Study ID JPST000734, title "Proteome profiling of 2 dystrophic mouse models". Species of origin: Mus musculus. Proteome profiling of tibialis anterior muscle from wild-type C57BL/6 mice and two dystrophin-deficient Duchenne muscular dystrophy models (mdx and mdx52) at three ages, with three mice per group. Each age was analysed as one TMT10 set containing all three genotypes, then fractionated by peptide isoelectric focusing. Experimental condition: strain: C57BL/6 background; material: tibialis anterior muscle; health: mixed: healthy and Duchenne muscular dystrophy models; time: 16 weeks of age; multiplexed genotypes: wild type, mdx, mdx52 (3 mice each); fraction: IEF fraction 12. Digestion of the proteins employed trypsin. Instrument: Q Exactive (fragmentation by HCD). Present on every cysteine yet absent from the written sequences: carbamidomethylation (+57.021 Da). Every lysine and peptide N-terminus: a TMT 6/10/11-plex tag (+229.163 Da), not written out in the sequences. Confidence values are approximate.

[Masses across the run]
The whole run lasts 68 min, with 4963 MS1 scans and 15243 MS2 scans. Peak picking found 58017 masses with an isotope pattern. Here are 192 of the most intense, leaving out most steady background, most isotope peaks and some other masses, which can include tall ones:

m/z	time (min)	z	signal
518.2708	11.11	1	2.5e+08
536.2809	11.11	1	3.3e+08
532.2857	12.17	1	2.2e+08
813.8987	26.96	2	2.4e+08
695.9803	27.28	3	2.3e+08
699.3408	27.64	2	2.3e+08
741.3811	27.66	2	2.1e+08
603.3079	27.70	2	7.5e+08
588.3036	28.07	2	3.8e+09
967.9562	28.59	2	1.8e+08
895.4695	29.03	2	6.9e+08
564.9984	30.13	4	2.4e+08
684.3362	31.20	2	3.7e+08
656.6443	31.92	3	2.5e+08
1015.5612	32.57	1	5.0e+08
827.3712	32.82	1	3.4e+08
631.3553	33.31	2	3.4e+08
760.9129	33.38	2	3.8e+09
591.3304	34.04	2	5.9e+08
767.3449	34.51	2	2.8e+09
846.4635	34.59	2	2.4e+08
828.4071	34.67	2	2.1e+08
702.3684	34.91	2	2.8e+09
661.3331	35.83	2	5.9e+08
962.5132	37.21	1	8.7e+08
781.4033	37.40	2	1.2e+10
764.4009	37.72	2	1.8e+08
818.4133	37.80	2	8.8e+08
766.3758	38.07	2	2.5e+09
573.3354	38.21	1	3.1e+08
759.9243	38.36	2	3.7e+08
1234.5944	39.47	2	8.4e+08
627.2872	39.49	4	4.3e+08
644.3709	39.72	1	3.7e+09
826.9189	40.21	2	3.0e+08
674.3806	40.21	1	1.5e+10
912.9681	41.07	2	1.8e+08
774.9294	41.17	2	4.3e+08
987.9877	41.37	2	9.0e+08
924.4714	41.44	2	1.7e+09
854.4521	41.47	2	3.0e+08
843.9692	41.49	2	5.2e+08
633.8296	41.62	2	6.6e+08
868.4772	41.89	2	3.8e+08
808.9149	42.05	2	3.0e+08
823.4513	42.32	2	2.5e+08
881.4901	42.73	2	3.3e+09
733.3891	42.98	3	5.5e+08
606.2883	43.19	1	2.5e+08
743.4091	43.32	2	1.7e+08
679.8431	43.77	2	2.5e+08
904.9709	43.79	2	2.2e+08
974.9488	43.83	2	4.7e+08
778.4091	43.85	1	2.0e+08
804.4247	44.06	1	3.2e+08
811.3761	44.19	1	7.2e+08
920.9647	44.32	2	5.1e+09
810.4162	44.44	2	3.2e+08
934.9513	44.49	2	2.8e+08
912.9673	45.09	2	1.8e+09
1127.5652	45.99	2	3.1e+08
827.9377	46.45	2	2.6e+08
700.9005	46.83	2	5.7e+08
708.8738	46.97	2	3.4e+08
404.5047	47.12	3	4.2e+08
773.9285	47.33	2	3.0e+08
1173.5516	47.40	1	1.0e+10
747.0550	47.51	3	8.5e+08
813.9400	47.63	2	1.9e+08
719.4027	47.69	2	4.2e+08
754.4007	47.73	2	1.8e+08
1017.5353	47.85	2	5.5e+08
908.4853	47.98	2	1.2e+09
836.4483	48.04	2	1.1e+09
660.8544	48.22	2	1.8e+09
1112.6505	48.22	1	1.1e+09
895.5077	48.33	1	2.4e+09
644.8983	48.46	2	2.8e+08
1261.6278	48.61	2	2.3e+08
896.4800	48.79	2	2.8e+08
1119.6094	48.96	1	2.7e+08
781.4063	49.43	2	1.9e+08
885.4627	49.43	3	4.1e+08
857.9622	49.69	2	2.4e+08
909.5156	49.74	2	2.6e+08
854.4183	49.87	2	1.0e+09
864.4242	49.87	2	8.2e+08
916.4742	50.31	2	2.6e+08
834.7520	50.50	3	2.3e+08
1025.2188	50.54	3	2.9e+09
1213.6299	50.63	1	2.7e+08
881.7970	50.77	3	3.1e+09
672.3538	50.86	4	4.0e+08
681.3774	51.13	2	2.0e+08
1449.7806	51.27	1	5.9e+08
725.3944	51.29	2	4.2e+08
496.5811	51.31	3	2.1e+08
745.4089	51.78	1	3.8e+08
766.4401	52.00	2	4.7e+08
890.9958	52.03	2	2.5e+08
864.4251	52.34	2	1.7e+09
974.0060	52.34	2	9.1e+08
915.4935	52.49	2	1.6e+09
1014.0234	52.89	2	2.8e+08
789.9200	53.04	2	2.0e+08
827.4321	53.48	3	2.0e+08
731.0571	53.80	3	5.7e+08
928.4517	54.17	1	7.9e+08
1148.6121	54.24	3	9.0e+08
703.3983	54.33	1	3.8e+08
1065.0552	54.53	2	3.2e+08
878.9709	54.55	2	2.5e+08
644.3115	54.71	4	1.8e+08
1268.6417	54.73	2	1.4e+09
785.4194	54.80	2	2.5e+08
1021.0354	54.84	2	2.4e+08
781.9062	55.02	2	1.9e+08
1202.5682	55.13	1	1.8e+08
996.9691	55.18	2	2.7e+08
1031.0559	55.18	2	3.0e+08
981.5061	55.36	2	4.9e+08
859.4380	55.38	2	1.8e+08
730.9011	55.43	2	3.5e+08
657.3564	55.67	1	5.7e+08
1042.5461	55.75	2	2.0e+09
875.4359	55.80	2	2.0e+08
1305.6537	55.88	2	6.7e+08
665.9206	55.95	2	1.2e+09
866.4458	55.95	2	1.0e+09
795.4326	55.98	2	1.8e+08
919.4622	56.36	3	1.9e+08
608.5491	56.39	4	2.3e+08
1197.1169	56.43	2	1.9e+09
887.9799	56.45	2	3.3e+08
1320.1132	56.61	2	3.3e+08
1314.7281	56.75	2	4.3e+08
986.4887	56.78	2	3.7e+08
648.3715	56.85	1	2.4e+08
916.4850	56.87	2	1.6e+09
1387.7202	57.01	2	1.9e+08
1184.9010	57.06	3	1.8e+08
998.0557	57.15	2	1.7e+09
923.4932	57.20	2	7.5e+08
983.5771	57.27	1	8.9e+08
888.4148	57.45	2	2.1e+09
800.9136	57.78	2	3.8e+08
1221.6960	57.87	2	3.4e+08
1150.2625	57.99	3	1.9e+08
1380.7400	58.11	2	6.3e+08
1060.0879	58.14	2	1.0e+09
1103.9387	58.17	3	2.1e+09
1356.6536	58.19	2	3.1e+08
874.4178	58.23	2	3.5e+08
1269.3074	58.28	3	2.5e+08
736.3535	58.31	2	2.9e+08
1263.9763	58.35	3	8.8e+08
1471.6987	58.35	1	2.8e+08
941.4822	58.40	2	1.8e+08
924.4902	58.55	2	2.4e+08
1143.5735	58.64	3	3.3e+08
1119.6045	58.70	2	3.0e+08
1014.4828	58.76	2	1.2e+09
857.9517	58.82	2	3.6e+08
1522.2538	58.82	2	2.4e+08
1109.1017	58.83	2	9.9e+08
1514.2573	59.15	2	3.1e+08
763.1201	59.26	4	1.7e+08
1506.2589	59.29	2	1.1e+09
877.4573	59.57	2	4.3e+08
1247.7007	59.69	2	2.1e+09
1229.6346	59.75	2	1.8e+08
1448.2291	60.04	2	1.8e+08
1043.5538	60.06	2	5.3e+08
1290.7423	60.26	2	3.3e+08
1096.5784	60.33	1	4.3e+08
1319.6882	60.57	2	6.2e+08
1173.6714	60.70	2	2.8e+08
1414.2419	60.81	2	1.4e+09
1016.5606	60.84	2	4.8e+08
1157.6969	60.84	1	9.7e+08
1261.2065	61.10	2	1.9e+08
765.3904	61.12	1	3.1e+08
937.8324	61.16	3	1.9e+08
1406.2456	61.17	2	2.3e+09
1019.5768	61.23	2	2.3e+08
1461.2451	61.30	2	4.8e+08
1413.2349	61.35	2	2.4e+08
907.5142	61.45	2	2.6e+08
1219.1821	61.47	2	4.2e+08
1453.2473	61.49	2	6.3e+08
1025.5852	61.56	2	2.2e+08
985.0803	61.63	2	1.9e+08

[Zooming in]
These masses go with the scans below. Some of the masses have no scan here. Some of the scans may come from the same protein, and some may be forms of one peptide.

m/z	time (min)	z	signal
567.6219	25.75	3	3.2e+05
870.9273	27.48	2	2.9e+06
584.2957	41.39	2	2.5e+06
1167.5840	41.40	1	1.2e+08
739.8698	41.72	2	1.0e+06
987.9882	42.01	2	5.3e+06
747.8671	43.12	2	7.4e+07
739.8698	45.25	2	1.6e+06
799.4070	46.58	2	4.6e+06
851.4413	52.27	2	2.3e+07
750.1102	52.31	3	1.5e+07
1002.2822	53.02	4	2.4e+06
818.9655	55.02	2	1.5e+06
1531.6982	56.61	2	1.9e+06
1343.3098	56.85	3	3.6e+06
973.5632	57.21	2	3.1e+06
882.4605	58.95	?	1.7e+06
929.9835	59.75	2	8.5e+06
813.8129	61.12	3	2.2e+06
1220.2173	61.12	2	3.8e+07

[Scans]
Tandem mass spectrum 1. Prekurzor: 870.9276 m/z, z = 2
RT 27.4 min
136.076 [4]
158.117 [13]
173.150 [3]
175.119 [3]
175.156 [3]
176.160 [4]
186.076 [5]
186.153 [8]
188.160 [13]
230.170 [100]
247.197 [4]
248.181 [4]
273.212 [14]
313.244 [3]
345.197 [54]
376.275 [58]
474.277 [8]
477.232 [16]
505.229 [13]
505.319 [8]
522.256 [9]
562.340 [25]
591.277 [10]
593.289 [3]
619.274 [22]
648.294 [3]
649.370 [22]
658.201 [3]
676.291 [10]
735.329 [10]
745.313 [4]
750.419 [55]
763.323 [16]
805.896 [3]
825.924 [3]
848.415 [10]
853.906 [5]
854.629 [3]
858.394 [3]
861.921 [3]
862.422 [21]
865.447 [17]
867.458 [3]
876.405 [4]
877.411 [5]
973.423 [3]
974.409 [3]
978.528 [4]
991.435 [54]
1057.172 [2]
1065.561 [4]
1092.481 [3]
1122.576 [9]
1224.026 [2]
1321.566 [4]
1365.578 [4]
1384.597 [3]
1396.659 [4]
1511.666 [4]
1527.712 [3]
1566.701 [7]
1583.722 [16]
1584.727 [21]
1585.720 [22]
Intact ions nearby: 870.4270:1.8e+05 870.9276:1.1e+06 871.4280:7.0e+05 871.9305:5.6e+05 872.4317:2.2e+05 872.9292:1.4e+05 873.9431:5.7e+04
Fragment assignments:
  376.275 y1 +K
  505.319 y2 +E
  562.340 y3 +G
  649.370 y4 +S
  750.419 y5 +T
  865.447 y6 +D
  978.528 y7 +L
  1065.561 y8 +S
  1122.576 y9 +G
  1396.659 y11 +CN
  345.197 b1 +D
  505.229 b2 +C
  619.274 b3 +N
  676.291 b4 +G
  763.323 b5 +S
  876.405 b6 +L
  991.435 b7 +D
  1092.481 b8 +T
  1365.578 b11 +SGE
  848.415 y6-NH3
  745.313 b5-H2O
  858.394 b6-H2O
  973.423 b7-H2O
  974.409 b7-NH3
  477.232 a2
  591.277 a3
  648.294 a4
  735.329 a5
  861.921 precursor-H2O²⁺
  862.422 precursor-NH3²⁺
  230.170 cleaved tag
Ranked matches:
* DCNGSLDTSGEK [0.99]
Source protein: Sodium channel protein type 4 subunit alpha (Scn4a, Q9ER60)

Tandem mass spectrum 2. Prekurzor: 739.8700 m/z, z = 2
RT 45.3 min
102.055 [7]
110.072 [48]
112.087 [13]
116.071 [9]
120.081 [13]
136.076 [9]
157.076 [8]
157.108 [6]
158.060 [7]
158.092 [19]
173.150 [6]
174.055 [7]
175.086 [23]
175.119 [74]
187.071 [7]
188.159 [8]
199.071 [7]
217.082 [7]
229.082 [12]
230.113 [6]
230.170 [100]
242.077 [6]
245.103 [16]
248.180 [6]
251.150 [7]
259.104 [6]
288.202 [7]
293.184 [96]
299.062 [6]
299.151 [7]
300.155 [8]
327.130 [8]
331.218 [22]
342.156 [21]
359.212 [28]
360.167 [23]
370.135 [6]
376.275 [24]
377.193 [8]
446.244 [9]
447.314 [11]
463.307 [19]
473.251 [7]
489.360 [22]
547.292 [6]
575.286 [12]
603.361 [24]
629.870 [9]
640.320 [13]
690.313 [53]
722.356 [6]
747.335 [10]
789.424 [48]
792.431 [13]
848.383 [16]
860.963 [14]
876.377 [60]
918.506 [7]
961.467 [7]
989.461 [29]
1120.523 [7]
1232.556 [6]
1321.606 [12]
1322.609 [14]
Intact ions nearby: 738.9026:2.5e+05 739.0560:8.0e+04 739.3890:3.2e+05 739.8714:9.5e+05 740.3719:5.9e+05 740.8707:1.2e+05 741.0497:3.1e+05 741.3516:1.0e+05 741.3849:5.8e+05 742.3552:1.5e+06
Fragment assignments:
  175.119 y1 +R
  377.193 y2 +W[+15.9949]
  603.361 y4 +LL
  789.424 y6 +GE
  1120.523 y9 +SED
  359.212 b1 +E
  446.244 b2 +S
  575.286 b3 +E
  690.313 b4 +D
  747.335 b5 +G
  876.377 b6 +E
  989.461 b7 +L
  157.108 y1-H2O
  158.092 y1-NH3
  360.167 y2-NH3
  473.251 y3-NH3
  331.218 a1
  547.292 a3
  848.383 a6
  961.467 a7
  300.155 int GEL
  102.055 Imm-E
  112.087 Imm-R-NH3
  230.170 cleaved tag
Ranked matches:
* ESEDGELLW[+15.9949]R [0.90]
Source protein: Regulator of microtubule dynamics protein 1 (Rmdn1, Q9DCV4)

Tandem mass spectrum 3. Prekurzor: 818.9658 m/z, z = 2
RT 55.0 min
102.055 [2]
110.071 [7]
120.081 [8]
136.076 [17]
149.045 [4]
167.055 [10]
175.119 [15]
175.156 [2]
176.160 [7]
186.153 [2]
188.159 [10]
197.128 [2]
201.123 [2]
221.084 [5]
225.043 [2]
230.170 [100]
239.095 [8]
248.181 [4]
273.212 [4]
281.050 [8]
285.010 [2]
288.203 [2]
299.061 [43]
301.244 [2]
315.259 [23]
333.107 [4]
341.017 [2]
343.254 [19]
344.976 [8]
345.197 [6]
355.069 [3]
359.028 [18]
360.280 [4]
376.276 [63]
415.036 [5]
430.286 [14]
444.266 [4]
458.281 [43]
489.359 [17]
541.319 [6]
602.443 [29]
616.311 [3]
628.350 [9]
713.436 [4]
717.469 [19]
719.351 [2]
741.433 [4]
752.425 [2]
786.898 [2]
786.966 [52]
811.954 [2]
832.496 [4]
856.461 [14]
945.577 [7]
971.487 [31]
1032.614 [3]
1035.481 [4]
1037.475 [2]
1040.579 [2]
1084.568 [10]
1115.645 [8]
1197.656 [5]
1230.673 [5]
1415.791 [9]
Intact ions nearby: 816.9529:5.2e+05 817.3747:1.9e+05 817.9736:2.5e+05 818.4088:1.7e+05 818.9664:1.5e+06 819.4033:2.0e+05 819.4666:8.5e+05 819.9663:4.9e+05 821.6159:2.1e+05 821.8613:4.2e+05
Fragment assignments:
  376.276 y1 +K
  489.359 y2 +I
  602.443 y3 +I
  717.469 y4 +D
  832.496 y5 +D
  945.577 y6 +L
  1032.614 y7 +S
  343.254 b1 +I
  458.281 b2 +D
  1035.481 b7
  1115.645 y8-CH4SO
  1230.673 y9-CH4SO
  541.319 b3-CH4SO
  628.350 b4-CH4SO
  741.433 b5-CH4SO
  856.461 b6-CH4SO
  971.487 b7-CH4SO
  1084.568 b8-CH4SO
  1197.656 b9-CH4SO
  315.259 a1
  430.286 a2
  786.966 precursor-CH4SO²⁺
  230.170 cleaved tag
Ranked matches:
* IDM[+15.9949]SLDDIIK [0.99]
Source protein: UAP56-interacting factor (Fyttd1, Q91Z49)

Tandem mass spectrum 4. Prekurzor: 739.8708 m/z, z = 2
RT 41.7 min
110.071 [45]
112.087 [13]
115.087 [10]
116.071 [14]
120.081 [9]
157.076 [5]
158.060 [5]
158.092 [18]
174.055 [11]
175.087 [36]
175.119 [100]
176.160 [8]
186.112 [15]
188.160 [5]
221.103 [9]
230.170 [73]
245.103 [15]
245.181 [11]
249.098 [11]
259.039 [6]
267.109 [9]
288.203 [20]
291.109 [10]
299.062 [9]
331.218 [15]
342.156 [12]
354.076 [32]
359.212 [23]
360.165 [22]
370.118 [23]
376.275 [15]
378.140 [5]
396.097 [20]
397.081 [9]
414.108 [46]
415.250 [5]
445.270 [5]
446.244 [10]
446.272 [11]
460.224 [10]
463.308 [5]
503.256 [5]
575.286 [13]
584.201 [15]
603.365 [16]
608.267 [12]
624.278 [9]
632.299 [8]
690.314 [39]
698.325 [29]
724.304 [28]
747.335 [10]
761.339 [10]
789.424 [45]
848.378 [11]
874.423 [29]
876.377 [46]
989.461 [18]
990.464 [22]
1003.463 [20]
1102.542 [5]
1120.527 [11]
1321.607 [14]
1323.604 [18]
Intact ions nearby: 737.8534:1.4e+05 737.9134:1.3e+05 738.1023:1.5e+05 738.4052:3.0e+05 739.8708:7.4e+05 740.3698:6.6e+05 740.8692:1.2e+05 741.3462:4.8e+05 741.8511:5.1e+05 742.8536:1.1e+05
The same precursor as scan 2, but 4 min earlier. Shared peaks include that scan's b4, b5, b6, b7, y1, y4, y6 and y9.
Fragment assignments:
  175.119 y1 +R
  603.365 y4 +LLW[+15.9949]
  789.424 y6 +GE
  1120.527 y9 +SED
  359.212 b1 +E
  446.244 b2 +S
  575.286 b3 +E
  690.314 b4 +D
  747.335 b5 +G
  876.377 b6 +E
  989.461 b7 +L
  1102.542 b8 +L
  158.092 y1-NH3
  360.165 y2-NH3
  331.218 a1
  848.378 a6
  112.087 Imm-R-NH3
  230.170 cleaved tag
  990.464 b7 isotope
Ranked matches:
* ESEDGELLW[+15.9949]R [0.90]
Source protein: Regulator of microtubule dynamics protein 1 (Rmdn1, Q9DCV4)

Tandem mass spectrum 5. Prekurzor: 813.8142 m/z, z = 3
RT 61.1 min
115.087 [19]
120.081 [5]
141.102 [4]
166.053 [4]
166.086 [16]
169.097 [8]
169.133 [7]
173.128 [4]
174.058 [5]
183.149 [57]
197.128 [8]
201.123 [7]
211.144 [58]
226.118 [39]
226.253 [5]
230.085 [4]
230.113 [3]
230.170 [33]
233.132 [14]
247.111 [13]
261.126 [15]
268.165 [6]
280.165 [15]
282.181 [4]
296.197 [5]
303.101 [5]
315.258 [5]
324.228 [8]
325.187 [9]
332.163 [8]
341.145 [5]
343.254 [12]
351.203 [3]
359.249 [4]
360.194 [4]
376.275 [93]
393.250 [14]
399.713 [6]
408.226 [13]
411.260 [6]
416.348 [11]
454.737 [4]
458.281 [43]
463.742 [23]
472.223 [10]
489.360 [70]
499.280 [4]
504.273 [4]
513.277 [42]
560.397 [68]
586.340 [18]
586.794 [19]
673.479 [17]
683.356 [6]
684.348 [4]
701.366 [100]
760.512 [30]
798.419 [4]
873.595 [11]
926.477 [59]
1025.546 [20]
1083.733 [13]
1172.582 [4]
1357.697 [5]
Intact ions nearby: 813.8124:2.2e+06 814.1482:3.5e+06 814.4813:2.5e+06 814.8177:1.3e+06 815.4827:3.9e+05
Fragment assignments:
  376.275 y1 +K
  489.360 y2 +L
  560.397 y3 +A
  673.479 y4 +I
  760.512 y5 +S
  873.595 y6 +I
  1083.733 y8 +PL
  343.254 b1 +I
  458.281 b2 +N[+0.9840]
  586.340 b3 +Q
  701.366 b4 +D
  798.419 b5 +P
  926.477 b6 +Q
  1025.546 b7 +V
  1172.582 b8 +M[+15.9949]
  359.249 y1-NH3
  683.356 b4-H2O
  315.258 a1
  141.102 int AP-CO
  169.097 int AP
  173.128 int IS-CO
  183.149 int PL-CO
  201.123 int IS
  211.144 int PL
  226.118 int PQ
  233.132 int M[+15.9949]L-CO
  247.111 int VM[+15.9949]
  261.126 int M[+15.9949]L
  282.181 int LAP
  324.228 int PLI
  325.187 int PQV
  332.163 int M[+15.9949]LA
  341.145 int QDP
  360.194 int VM[+15.9949]L
  411.260 int PLIS
  472.223 int PQVM[+15.9949]
  230.170 cleaved tag
Ranked matches:
* IN[+0.9840]QDPQVM[+15.9949]LAPLISIALK [0.99]
Source protein: Phosphoglucomutase-1 (Pgm1, Q9D0F9)

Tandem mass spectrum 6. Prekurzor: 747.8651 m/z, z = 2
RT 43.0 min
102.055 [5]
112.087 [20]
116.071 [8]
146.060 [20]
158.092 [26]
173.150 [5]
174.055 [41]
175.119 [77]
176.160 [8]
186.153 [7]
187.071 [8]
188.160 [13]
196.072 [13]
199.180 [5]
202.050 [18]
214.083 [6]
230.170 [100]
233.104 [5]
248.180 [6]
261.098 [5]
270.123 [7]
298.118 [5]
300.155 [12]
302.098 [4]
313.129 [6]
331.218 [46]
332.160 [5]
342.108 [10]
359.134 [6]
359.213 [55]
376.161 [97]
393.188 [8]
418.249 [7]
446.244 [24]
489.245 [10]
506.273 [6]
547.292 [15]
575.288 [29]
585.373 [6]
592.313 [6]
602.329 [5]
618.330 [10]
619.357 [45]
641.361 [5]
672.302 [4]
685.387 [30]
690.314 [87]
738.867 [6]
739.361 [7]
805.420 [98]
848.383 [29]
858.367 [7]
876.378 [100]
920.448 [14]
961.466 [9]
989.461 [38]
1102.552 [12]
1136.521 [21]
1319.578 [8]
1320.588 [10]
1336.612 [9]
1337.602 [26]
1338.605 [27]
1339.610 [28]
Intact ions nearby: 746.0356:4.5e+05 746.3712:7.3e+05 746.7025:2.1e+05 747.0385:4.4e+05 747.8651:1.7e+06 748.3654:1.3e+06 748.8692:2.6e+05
Compared with scan 4, the neutral mass is about 15.99 Da heavier. The peaks in common include that scan's b1, b2, b3, b4, b6, b7, b8 and y1. Moved by the same mass: scan 4's y4 to 619.357, y6 to 805.420, y9 to 1136.521.
Fragment assignments:
  175.119 y1 +R
  393.188 y2 +W[+31.9898]
  506.273 y3 +L
  619.357 y4 +L
  805.420 y6 +GE
  920.448 y7 +D
  1136.521 y9 +SE
  359.213 b1 +E
  446.244 b2 +S
  575.288 b3 +E
  690.314 b4 +D
  876.378 b6 +GE
  989.461 b7 +L
  1102.552 b8 +L
  158.092 y1-NH3
  376.161 y2-NH3
  489.245 y3-NH3
  602.329 y4-NH3
  672.302 b4-H2O
  858.367 b6-H2O
  331.218 a1
  418.249 a2
  547.292 a3
  848.383 a6
  961.466 a7
  738.867 precursor-H2O²⁺
  739.361 precursor-NH3²⁺
  187.071 int GE
  300.155 int GEL
  302.098 int EDG
  332.160 int LW[+31.9898]
  102.055 Imm-E
  112.087 Imm-R-NH3
  230.170 cleaved tag
Ranked matches:
* ESEDGELLW[+31.9898]R [0.90]
Source protein: Regulator of microtubule dynamics protein 1 (Rmdn1, Q9DCV4)

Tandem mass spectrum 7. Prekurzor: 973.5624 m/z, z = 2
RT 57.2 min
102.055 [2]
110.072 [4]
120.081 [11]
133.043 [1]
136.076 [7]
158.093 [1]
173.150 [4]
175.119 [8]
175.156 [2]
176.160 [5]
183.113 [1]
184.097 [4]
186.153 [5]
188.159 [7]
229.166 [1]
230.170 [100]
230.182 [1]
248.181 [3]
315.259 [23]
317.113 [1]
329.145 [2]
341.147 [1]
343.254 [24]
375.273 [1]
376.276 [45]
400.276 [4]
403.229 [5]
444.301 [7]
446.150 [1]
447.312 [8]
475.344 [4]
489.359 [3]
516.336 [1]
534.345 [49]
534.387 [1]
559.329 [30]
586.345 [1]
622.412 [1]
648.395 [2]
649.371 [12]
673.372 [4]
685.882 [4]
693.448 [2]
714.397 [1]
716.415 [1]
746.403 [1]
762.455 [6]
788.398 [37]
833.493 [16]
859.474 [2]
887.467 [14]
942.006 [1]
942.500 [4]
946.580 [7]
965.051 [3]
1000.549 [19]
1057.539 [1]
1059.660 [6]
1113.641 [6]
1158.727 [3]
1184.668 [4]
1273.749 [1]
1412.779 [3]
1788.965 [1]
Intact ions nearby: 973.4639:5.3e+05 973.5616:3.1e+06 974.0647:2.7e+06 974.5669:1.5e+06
Fragment assignments:
  376.276 y1 +K
  447.312 y2 +A
  534.345 y3 +S
  649.371 y4 +D
  762.455 y5 +I
  833.493 y6 +A
  946.580 y7 +I
  1059.660 y8 +L
  1158.727 y9 +V
  1273.749 y10 +D
  343.254 b1 +I
  444.301 b2 +T
  559.329 b3 +D
  673.372 b4 +N
  788.398 b5 +D
  887.467 b6 +V
  1000.549 b7 +L
  1113.641 b8 +I
  1184.668 b9 +A
  1412.779 b11 +ID
  516.336 y3-H2O
  315.259 a1
  859.474 a6
  965.051 precursor-NH3²⁺
  329.145 int NDV
  446.150 int TDND
  230.170 cleaved tag
Ranked matches:
* ITDNDVLIAIDSAK [0.99]
Source protein: Apolipoprotein B-100 (Apob, E9Q414)

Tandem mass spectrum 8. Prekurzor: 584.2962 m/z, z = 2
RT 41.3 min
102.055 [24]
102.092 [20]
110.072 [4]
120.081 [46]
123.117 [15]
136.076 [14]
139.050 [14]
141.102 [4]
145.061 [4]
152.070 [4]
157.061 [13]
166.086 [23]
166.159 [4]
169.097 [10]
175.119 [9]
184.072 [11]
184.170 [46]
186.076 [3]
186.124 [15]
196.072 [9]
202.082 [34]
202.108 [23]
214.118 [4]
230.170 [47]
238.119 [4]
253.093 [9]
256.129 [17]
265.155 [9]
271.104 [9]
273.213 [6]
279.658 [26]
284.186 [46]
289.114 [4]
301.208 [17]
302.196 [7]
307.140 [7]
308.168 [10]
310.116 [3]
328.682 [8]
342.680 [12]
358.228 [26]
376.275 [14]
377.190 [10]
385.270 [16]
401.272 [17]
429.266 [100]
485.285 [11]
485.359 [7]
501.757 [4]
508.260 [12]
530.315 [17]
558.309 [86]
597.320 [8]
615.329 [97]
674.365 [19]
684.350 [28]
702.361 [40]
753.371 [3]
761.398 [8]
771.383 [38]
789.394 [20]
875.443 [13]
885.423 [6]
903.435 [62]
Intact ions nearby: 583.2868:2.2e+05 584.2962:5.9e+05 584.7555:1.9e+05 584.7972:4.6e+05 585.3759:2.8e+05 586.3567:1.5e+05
Fragment assignments:
  166.086 y1 +F
  265.155 y2 +V
  301.208 b1 +A
  358.228 b2 +G
  429.266 b3 +A
  558.309 b4 +E
  615.329 b5 +G
  702.361 b6 +S
  789.394 b7 +S
  903.435 b8 +N
  597.320 b5-H2O
  684.350 b6-H2O
  771.383 b7-H2O
  885.423 b8-H2O
  273.213 a1
  401.272 a3
  530.315 a4
  674.365 a6
  761.398 a7
  875.443 a8
  145.061 int GS
  184.072 int SN-H2O
  186.124 int NV-CO
  202.082 int SN
  214.118 int NV
  271.104 int SSN-H2O
  289.114 int SSN
  102.055 Imm-E
  120.081 Imm-F
  230.170 cleaved tag
Ranked matches:
* AGAEGSSNVF [0.99]
Source protein: Myosin regulatory light chain 11 (Myl11, P97457)

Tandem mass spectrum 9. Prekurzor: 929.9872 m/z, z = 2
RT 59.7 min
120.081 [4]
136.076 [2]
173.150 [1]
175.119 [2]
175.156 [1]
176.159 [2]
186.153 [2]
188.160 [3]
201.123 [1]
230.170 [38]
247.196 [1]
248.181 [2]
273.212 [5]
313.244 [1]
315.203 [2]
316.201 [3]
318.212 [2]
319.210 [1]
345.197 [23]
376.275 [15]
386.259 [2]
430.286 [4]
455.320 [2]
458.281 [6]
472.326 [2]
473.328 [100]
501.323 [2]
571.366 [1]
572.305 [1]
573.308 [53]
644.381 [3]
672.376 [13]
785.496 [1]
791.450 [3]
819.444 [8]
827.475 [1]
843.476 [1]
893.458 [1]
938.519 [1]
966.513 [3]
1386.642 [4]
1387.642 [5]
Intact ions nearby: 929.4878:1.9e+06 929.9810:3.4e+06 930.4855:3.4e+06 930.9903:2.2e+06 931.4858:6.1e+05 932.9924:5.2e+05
Fragment assignments:
  376.275 y1 +K
  473.328 y2 +P
  893.458 y5 +SW[+31.9898]D
  345.197 b1 +D
  458.281 b2 +L
  573.308 b3 +D
  672.376 b4 +V
  819.444 b5 +F
  966.513 b6 +F
  1386.642 b9 +SW[+31.9898]D
  455.320 y2-H2O
  430.286 a2
  644.381 a4
  791.450 a5
  938.519 a6
  120.081 Imm-F
  230.170 cleaved tag
  1387.642 b9 isotope
Ranked matches:
* DLDVFFSW[+31.9898]DPK [0.85]
* another sequence or form [0.15]
Source protein: N-alpha-acetyltransferase 25, NatB auxiliary subunit (Naa25, Q8BWZ3)

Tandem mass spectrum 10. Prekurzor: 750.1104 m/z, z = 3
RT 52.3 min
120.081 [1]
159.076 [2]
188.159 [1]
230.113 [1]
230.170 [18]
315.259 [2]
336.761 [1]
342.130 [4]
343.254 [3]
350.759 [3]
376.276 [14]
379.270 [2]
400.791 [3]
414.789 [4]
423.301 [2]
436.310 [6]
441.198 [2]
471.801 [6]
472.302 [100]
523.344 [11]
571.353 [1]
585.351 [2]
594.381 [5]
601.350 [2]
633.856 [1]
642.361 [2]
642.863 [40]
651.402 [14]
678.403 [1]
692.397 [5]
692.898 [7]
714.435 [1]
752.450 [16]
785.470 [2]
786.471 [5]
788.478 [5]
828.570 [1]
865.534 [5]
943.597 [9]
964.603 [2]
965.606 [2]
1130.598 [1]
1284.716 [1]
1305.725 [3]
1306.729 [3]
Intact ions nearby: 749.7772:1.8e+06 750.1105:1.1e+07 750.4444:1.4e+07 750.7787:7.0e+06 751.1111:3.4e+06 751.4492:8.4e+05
Fragment assignments:
  376.276 y1 +K
  523.344 y2 +F
  594.381 y3 +A
  651.402 y4 +G
  752.450 y5 +T
  865.534 y6 +I
  964.603 y7 +V
  1305.725 y10 +PED
  343.254 b1 +L
  350.759 b2²⁺ +K
  379.270 b3²⁺ +G
  828.570 b4 +A
  414.789 b4²⁺
  943.597 b5 +D
  472.302 b5²⁺
  585.351 b7²⁺ +PE
  1284.716 b8 +D
  642.863 b8²⁺
  692.397 b9²⁺ +V
  633.856 b8-H2O²⁺
  315.259 a1
  159.076 int TG
  230.113 int TGA
  342.130 int DPE
  441.198 int PEDV
  601.350 int KGAD
  120.081 Imm-F
  230.170 cleaved tag
  692.898 b9²⁺ isotope
  965.606 y7 isotope
  1306.729 y10 isotope
Ranked matches:
* LKGADPEDVITGAFK [0.99]
Source protein: Myosin regulatory light chain 11 (Myl11, P97457)

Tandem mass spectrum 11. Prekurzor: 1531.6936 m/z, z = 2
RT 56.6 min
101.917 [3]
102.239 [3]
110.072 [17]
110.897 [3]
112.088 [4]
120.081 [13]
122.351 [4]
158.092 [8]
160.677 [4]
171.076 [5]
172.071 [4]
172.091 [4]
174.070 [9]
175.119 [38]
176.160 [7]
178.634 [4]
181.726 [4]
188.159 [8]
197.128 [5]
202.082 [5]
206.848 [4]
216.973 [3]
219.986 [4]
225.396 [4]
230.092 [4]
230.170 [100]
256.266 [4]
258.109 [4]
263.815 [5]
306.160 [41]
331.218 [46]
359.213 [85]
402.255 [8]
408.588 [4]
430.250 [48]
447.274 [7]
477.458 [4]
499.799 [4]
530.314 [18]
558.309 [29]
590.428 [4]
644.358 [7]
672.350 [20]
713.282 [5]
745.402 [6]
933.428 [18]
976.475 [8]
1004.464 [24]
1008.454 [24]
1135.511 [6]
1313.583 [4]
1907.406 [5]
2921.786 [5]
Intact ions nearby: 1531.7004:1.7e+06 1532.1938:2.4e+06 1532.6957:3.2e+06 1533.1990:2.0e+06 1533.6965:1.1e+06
Fragment assignments:
  175.119 y1 +R
  306.160 y2 +M
  1008.454 y8
  359.213 b1 +E
  430.250 b2 +A
  558.309 b3 +Q
  672.350 b4 +N
  933.428 b6 +TC
  1004.464 b7 +A
  1135.511 b8 +M
  158.092 y1-NH3
  331.218 a1
  402.255 a2
  530.314 a3
  644.358 a4
  976.475 a7
  202.082 int SN
  258.109 int QE
  112.088 Imm-R-NH3
  120.081 Imm-F
  230.170 cleaved tag
Ranked matches:
* EAQNTCAMLTTFNEVDMSNIQEMR [0.90]
Source protein: Dihydrolipoyllysine-residue succinyltransferase component of 2-oxoglutarate dehydrogenase complex, mitochondrial (Dlst, Q9D2G2)

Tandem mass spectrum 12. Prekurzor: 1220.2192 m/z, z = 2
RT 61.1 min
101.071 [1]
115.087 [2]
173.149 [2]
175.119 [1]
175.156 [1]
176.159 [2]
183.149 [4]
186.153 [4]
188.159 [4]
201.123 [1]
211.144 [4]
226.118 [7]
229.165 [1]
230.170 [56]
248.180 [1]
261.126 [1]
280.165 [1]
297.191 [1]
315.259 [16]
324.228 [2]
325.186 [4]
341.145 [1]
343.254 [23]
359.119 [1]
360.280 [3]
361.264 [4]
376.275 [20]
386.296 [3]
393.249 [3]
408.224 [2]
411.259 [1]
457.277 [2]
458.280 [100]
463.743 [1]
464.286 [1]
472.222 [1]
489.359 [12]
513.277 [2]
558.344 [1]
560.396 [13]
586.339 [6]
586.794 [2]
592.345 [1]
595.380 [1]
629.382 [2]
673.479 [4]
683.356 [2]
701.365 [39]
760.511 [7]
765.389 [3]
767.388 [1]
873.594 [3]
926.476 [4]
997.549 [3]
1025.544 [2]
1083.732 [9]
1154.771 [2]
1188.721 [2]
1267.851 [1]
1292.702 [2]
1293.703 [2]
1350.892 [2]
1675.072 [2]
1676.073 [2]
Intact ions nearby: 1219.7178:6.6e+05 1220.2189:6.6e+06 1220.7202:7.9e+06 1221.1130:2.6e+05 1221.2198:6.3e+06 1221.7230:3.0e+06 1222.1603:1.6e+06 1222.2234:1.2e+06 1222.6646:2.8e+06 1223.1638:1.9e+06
Same neutral mass as scan 5, in a different charge state and at about the same time. The peaks in common include scan 5's b7, y1, y2, y3, y4, y5, y6 and y8.
Fragment assignments:
  376.275 y1 +K
  489.359 y2 +L
  560.396 y3 +A
  673.479 y4 +I
  760.511 y5 +S
  873.594 y6 +I
  1083.732 y8 +PL
  1154.771 y9 +A
  1267.851 y10 +L
  343.254 b1 +I
  458.280 b2 +N[+0.9840]
  586.339 b3 +Q
  701.365 b4 +D
  926.476 b6 +PQ
  1025.544 b7 +V
  1350.892 y11-CH4SO
  1675.072 y14-CH4SO
  683.356 b4-H2O
  1292.702 b10-CH4SO
  315.259 a1
  558.344 a3
  997.549 a7
  183.149 int PL-CO
  201.123 int IS
  211.144 int PL
  226.118 int PQ
  261.126 int M[+15.9949]L
  324.228 int PLI
  325.186 int PQV
  341.145 int QDP
  359.119 int N[+0.9840]QD
  411.259 int PLIS
  472.222 int PQVM[+15.9949]
  595.380 int PLISIA
  101.071 Imm-Q
  230.170 cleaved tag
  1293.703 b10-CH4SO isotope
  1676.073 y14-CH4SO isotope
Ranked matches:
* IN[+0.9840]QDPQVM[+15.9949]LAPLISIALK [0.98]
Source protein: Phosphoglucomutase-1 (Pgm1, Q9D0F9)

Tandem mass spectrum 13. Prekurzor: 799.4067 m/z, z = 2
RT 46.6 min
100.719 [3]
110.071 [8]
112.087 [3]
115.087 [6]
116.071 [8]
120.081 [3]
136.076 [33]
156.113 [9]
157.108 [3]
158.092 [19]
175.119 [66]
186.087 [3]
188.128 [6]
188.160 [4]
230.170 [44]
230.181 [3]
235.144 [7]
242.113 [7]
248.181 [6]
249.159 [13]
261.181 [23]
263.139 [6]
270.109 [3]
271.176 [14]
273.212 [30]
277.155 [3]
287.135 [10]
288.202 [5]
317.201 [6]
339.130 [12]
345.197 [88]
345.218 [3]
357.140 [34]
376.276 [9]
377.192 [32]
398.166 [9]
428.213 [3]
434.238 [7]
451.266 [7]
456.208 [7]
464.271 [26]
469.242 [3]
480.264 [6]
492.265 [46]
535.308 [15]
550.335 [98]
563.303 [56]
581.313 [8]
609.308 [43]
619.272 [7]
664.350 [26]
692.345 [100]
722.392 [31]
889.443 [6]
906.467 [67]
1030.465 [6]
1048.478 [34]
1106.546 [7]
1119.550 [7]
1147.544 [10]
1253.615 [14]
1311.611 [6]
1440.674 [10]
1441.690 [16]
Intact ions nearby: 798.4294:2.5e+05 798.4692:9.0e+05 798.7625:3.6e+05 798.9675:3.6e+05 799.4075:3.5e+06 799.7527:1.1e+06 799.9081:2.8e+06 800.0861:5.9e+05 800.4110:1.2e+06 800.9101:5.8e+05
Fragment assignments:
  175.119 y1 +R
  288.202 y2 +L
  451.266 y3 +Y
  550.335 y4 +V
  906.467 y8
  1106.546 y10 +AE
  1253.615 y11 +F
  345.197 b1 +N[+0.9840]
  492.265 b2 +F
  563.303 b3 +A
  692.345 b4 +E
  1048.478 b8
  1147.544 b9 +V
  157.108 y1-H2O
  158.092 y1-NH3
  271.176 y2-NH3
  434.238 y3-NH3
  889.443 y8-NH3
  1030.465 b8-H2O
  317.201 a1
  464.271 a2
  535.308 a3
  664.350 a4
  1119.550 a9
  235.144 int VY-CO
  242.113 int PGS
  249.159 int YL-CO
  263.139 int VY
  277.155 int YL
  357.140 int PGSD
  456.208 int PGSDV
  619.272 int PGSDVY
  112.087 Imm-R-NH3
  120.081 Imm-F
  136.076 Imm-Y
  230.170 cleaved tag
Ranked matches:
* N[+0.9840]FAEPGSDVYLR [0.99]
Source protein: Glycogen debranching enzyme (Agl, F8VPN4)

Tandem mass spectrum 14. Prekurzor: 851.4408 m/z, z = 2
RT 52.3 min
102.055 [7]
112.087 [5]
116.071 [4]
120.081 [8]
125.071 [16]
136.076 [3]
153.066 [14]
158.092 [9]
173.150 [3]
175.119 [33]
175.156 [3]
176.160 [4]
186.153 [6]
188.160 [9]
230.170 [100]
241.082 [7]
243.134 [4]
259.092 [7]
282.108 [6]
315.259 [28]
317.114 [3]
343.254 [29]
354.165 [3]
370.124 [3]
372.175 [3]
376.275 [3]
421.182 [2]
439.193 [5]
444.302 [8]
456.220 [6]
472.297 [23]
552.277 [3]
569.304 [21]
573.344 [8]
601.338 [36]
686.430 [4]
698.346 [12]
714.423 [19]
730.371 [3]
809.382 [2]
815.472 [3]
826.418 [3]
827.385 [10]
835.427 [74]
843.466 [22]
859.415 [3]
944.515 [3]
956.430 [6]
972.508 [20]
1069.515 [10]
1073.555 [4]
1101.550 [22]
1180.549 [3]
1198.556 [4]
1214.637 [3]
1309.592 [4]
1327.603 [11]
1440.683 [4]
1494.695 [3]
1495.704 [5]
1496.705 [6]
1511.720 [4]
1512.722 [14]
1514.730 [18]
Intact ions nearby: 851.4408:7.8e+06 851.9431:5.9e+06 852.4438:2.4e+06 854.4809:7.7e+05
Fragment assignments:
  175.119 y1 +R
  730.371 y6
  843.466 y7 +L
  1101.550 y9 +E[-18.0106]M[+15.9949]
  343.254 b1 +I
  472.297 b2 +E
  601.338 b3 +E
  859.415 b5 +E[-18.0106]M[+15.9949]
  972.508 b6 +L
  158.092 y1-NH3
  315.259 a1
  444.302 a2
  573.344 a3
  370.124 int EEE[-18.0106]
  102.055 Imm-E
  112.087 Imm-R-NH3
  230.170 cleaved tag
Ranked matches:
* IEEE[-18.0106]M[+15.9949]LALQNER [0.80]
* IEEEM[+15.9949]LALQNE[-18.0106]R [0.10]
Source protein: Serine/threonine-protein kinase TAO1 (Taok1, Q5F2E8)

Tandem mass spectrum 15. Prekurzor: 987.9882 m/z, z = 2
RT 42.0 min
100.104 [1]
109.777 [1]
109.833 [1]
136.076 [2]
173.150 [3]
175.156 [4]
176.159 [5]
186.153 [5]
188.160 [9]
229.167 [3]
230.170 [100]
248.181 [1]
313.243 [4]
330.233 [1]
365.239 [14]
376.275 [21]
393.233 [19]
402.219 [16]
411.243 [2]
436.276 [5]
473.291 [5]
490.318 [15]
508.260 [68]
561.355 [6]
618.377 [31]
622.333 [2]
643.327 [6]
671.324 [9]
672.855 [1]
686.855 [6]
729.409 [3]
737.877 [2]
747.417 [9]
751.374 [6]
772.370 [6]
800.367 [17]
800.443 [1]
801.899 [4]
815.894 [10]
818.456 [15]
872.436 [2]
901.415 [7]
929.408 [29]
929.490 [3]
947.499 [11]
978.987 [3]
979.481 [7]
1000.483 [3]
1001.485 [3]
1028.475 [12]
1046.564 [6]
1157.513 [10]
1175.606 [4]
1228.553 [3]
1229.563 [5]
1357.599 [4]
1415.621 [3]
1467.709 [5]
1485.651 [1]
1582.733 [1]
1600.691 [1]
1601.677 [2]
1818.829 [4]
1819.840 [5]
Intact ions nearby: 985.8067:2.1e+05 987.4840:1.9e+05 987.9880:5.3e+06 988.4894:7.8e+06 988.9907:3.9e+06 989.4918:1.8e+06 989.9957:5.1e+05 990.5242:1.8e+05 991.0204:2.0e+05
Fragment assignments:
  376.275 y1 +K
  490.318 y2 +N
  561.355 y3 +A
  618.377 y4 +G
  747.417 y5 +E
  818.456 y6 +A
  947.499 y7 +E
  1046.564 y8 +V
  1175.606 y9 +E
  1467.709 y11 +YE
  1582.733 y12 +D
  393.233 b1 +Y
  508.260 b2 +D
  671.324 b3 +Y
  800.367 b4 +E
  929.408 b5 +E
  1028.475 b6 +V
  1157.513 b7 +E
  1228.553 b8 +A
  1357.599 b9 +E
  1485.651 b11 +GA
  473.291 y2-NH3
  729.409 y5-H2O
  800.443 y6-H2O
  929.490 y7-H2O
  365.239 a1
  643.327 a3
  772.370 a4
  901.415 a5
  1000.483 a6
  978.987 precursor-H2O²⁺
  979.481 precursor-NH3²⁺
  136.076 Imm-Y
  230.170 cleaved tag
  1001.485 a6 isotope
  1229.563 b8 isotope
Ranked matches:
* YDYEEVEAEGANK [0.99]
Source protein: Phosphoglucomutase-1 (Pgm1, Q9D0F9)

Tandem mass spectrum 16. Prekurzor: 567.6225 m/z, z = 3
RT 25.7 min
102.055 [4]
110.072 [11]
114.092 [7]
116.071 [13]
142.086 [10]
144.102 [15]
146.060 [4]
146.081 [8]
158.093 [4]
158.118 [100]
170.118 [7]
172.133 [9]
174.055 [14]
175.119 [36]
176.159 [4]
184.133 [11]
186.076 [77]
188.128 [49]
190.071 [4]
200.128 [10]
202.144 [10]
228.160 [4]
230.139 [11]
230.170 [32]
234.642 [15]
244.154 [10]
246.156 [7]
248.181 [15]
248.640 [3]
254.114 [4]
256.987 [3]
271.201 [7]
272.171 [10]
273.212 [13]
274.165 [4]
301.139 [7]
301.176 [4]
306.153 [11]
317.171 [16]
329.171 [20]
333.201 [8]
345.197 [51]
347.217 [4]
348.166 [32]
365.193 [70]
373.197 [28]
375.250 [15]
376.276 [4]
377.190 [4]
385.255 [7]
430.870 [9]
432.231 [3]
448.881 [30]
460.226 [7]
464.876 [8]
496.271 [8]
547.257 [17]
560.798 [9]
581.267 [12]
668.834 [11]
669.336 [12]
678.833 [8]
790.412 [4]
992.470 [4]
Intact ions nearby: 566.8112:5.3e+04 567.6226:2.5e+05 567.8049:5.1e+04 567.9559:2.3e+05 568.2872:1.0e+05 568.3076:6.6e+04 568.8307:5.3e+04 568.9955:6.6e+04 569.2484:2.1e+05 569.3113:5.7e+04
Fragment assignments:
  175.119 y1 +R
  365.193 y2 +W[+3.9949]
  581.267 y4 +TD
  678.833 y9²⁺
  345.197 b1 +D
  432.231 b2 +S
  547.257 b3 +D
  560.798 b6²⁺ +KTD
  668.834 b8²⁺ +TD
  158.093 y1-NH3
  348.166 y2-NH3
  230.170 cleaved tag
  669.336 b8²⁺ isotope
Ranked matches:
* DSDKTDTDW[+3.9949]R [0.90]
Source protein: Eukaryotic translation initiation factor 4B (Eif4b, Q8BGD9)

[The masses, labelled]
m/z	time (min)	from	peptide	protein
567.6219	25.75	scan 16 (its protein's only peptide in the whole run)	DSDKTDTDW[+3.9949]R	Eif4b (rests on one peptide)
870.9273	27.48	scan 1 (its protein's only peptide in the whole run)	DCNGSLDTSGEK	Scn4a (rests on one peptide)
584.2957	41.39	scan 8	AGAEGSSNVF	Myl11
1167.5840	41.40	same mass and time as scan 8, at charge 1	AGAEGSSNVF	Myl11
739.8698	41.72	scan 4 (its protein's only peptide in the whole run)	ESEDGELLW[+15.9949]R	Rmdn1 (rests on one peptide)
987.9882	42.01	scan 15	YDYEEVEAEGANK	Pgm1
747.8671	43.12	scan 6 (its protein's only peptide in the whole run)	ESEDGELLW[+31.9898]R	Rmdn1 (rests on one peptide)
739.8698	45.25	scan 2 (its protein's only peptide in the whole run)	ESEDGELLW[+15.9949]R	Rmdn1 (rests on one peptide)
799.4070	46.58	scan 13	N[+0.9840]FAEPGSDVYLR	Agl
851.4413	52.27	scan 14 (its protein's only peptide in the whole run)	IEEE[-18.0106]M[+15.9949]LALQNER (site uncertain)	Taok1 (rests on one peptide)
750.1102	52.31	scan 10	LKGADPEDVITGAFK	Myl11
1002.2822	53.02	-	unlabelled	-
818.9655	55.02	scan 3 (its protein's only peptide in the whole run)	IDM[+15.9949]SLDDIIK	Fyttd1 (rests on one peptide)
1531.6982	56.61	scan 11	EAQNTCAMLTTFNEVDMSNIQEMR	Dlst
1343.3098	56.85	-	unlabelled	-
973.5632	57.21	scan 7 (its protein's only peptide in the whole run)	ITDNDVLIAIDSAK	Apob (rests on one peptide)
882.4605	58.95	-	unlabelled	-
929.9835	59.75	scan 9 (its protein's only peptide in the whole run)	DLDVFFSW[+31.9898]DPK	Naa25 (rests on one peptide)
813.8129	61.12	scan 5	IN[+0.9840]QDPQVM[+15.9949]LAPLISIALK	Pgm1
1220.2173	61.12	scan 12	IN[+0.9840]QDPQVM[+15.9949]LAPLISIALK	Pgm1

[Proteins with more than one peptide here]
- Scans 5, 12 and 15: 2 peptides of Phosphoglucomutase-1 (Pgm1, Q9D0F9). These scans cover residues 428-440 and 528-545 of its 562 residues.
- Scans 8 and 10: 2 peptides of Myosin regulatory light chain 11 (Myl11, P97457). These scans cover residues 10-19 and 91-105 of its 169 residues.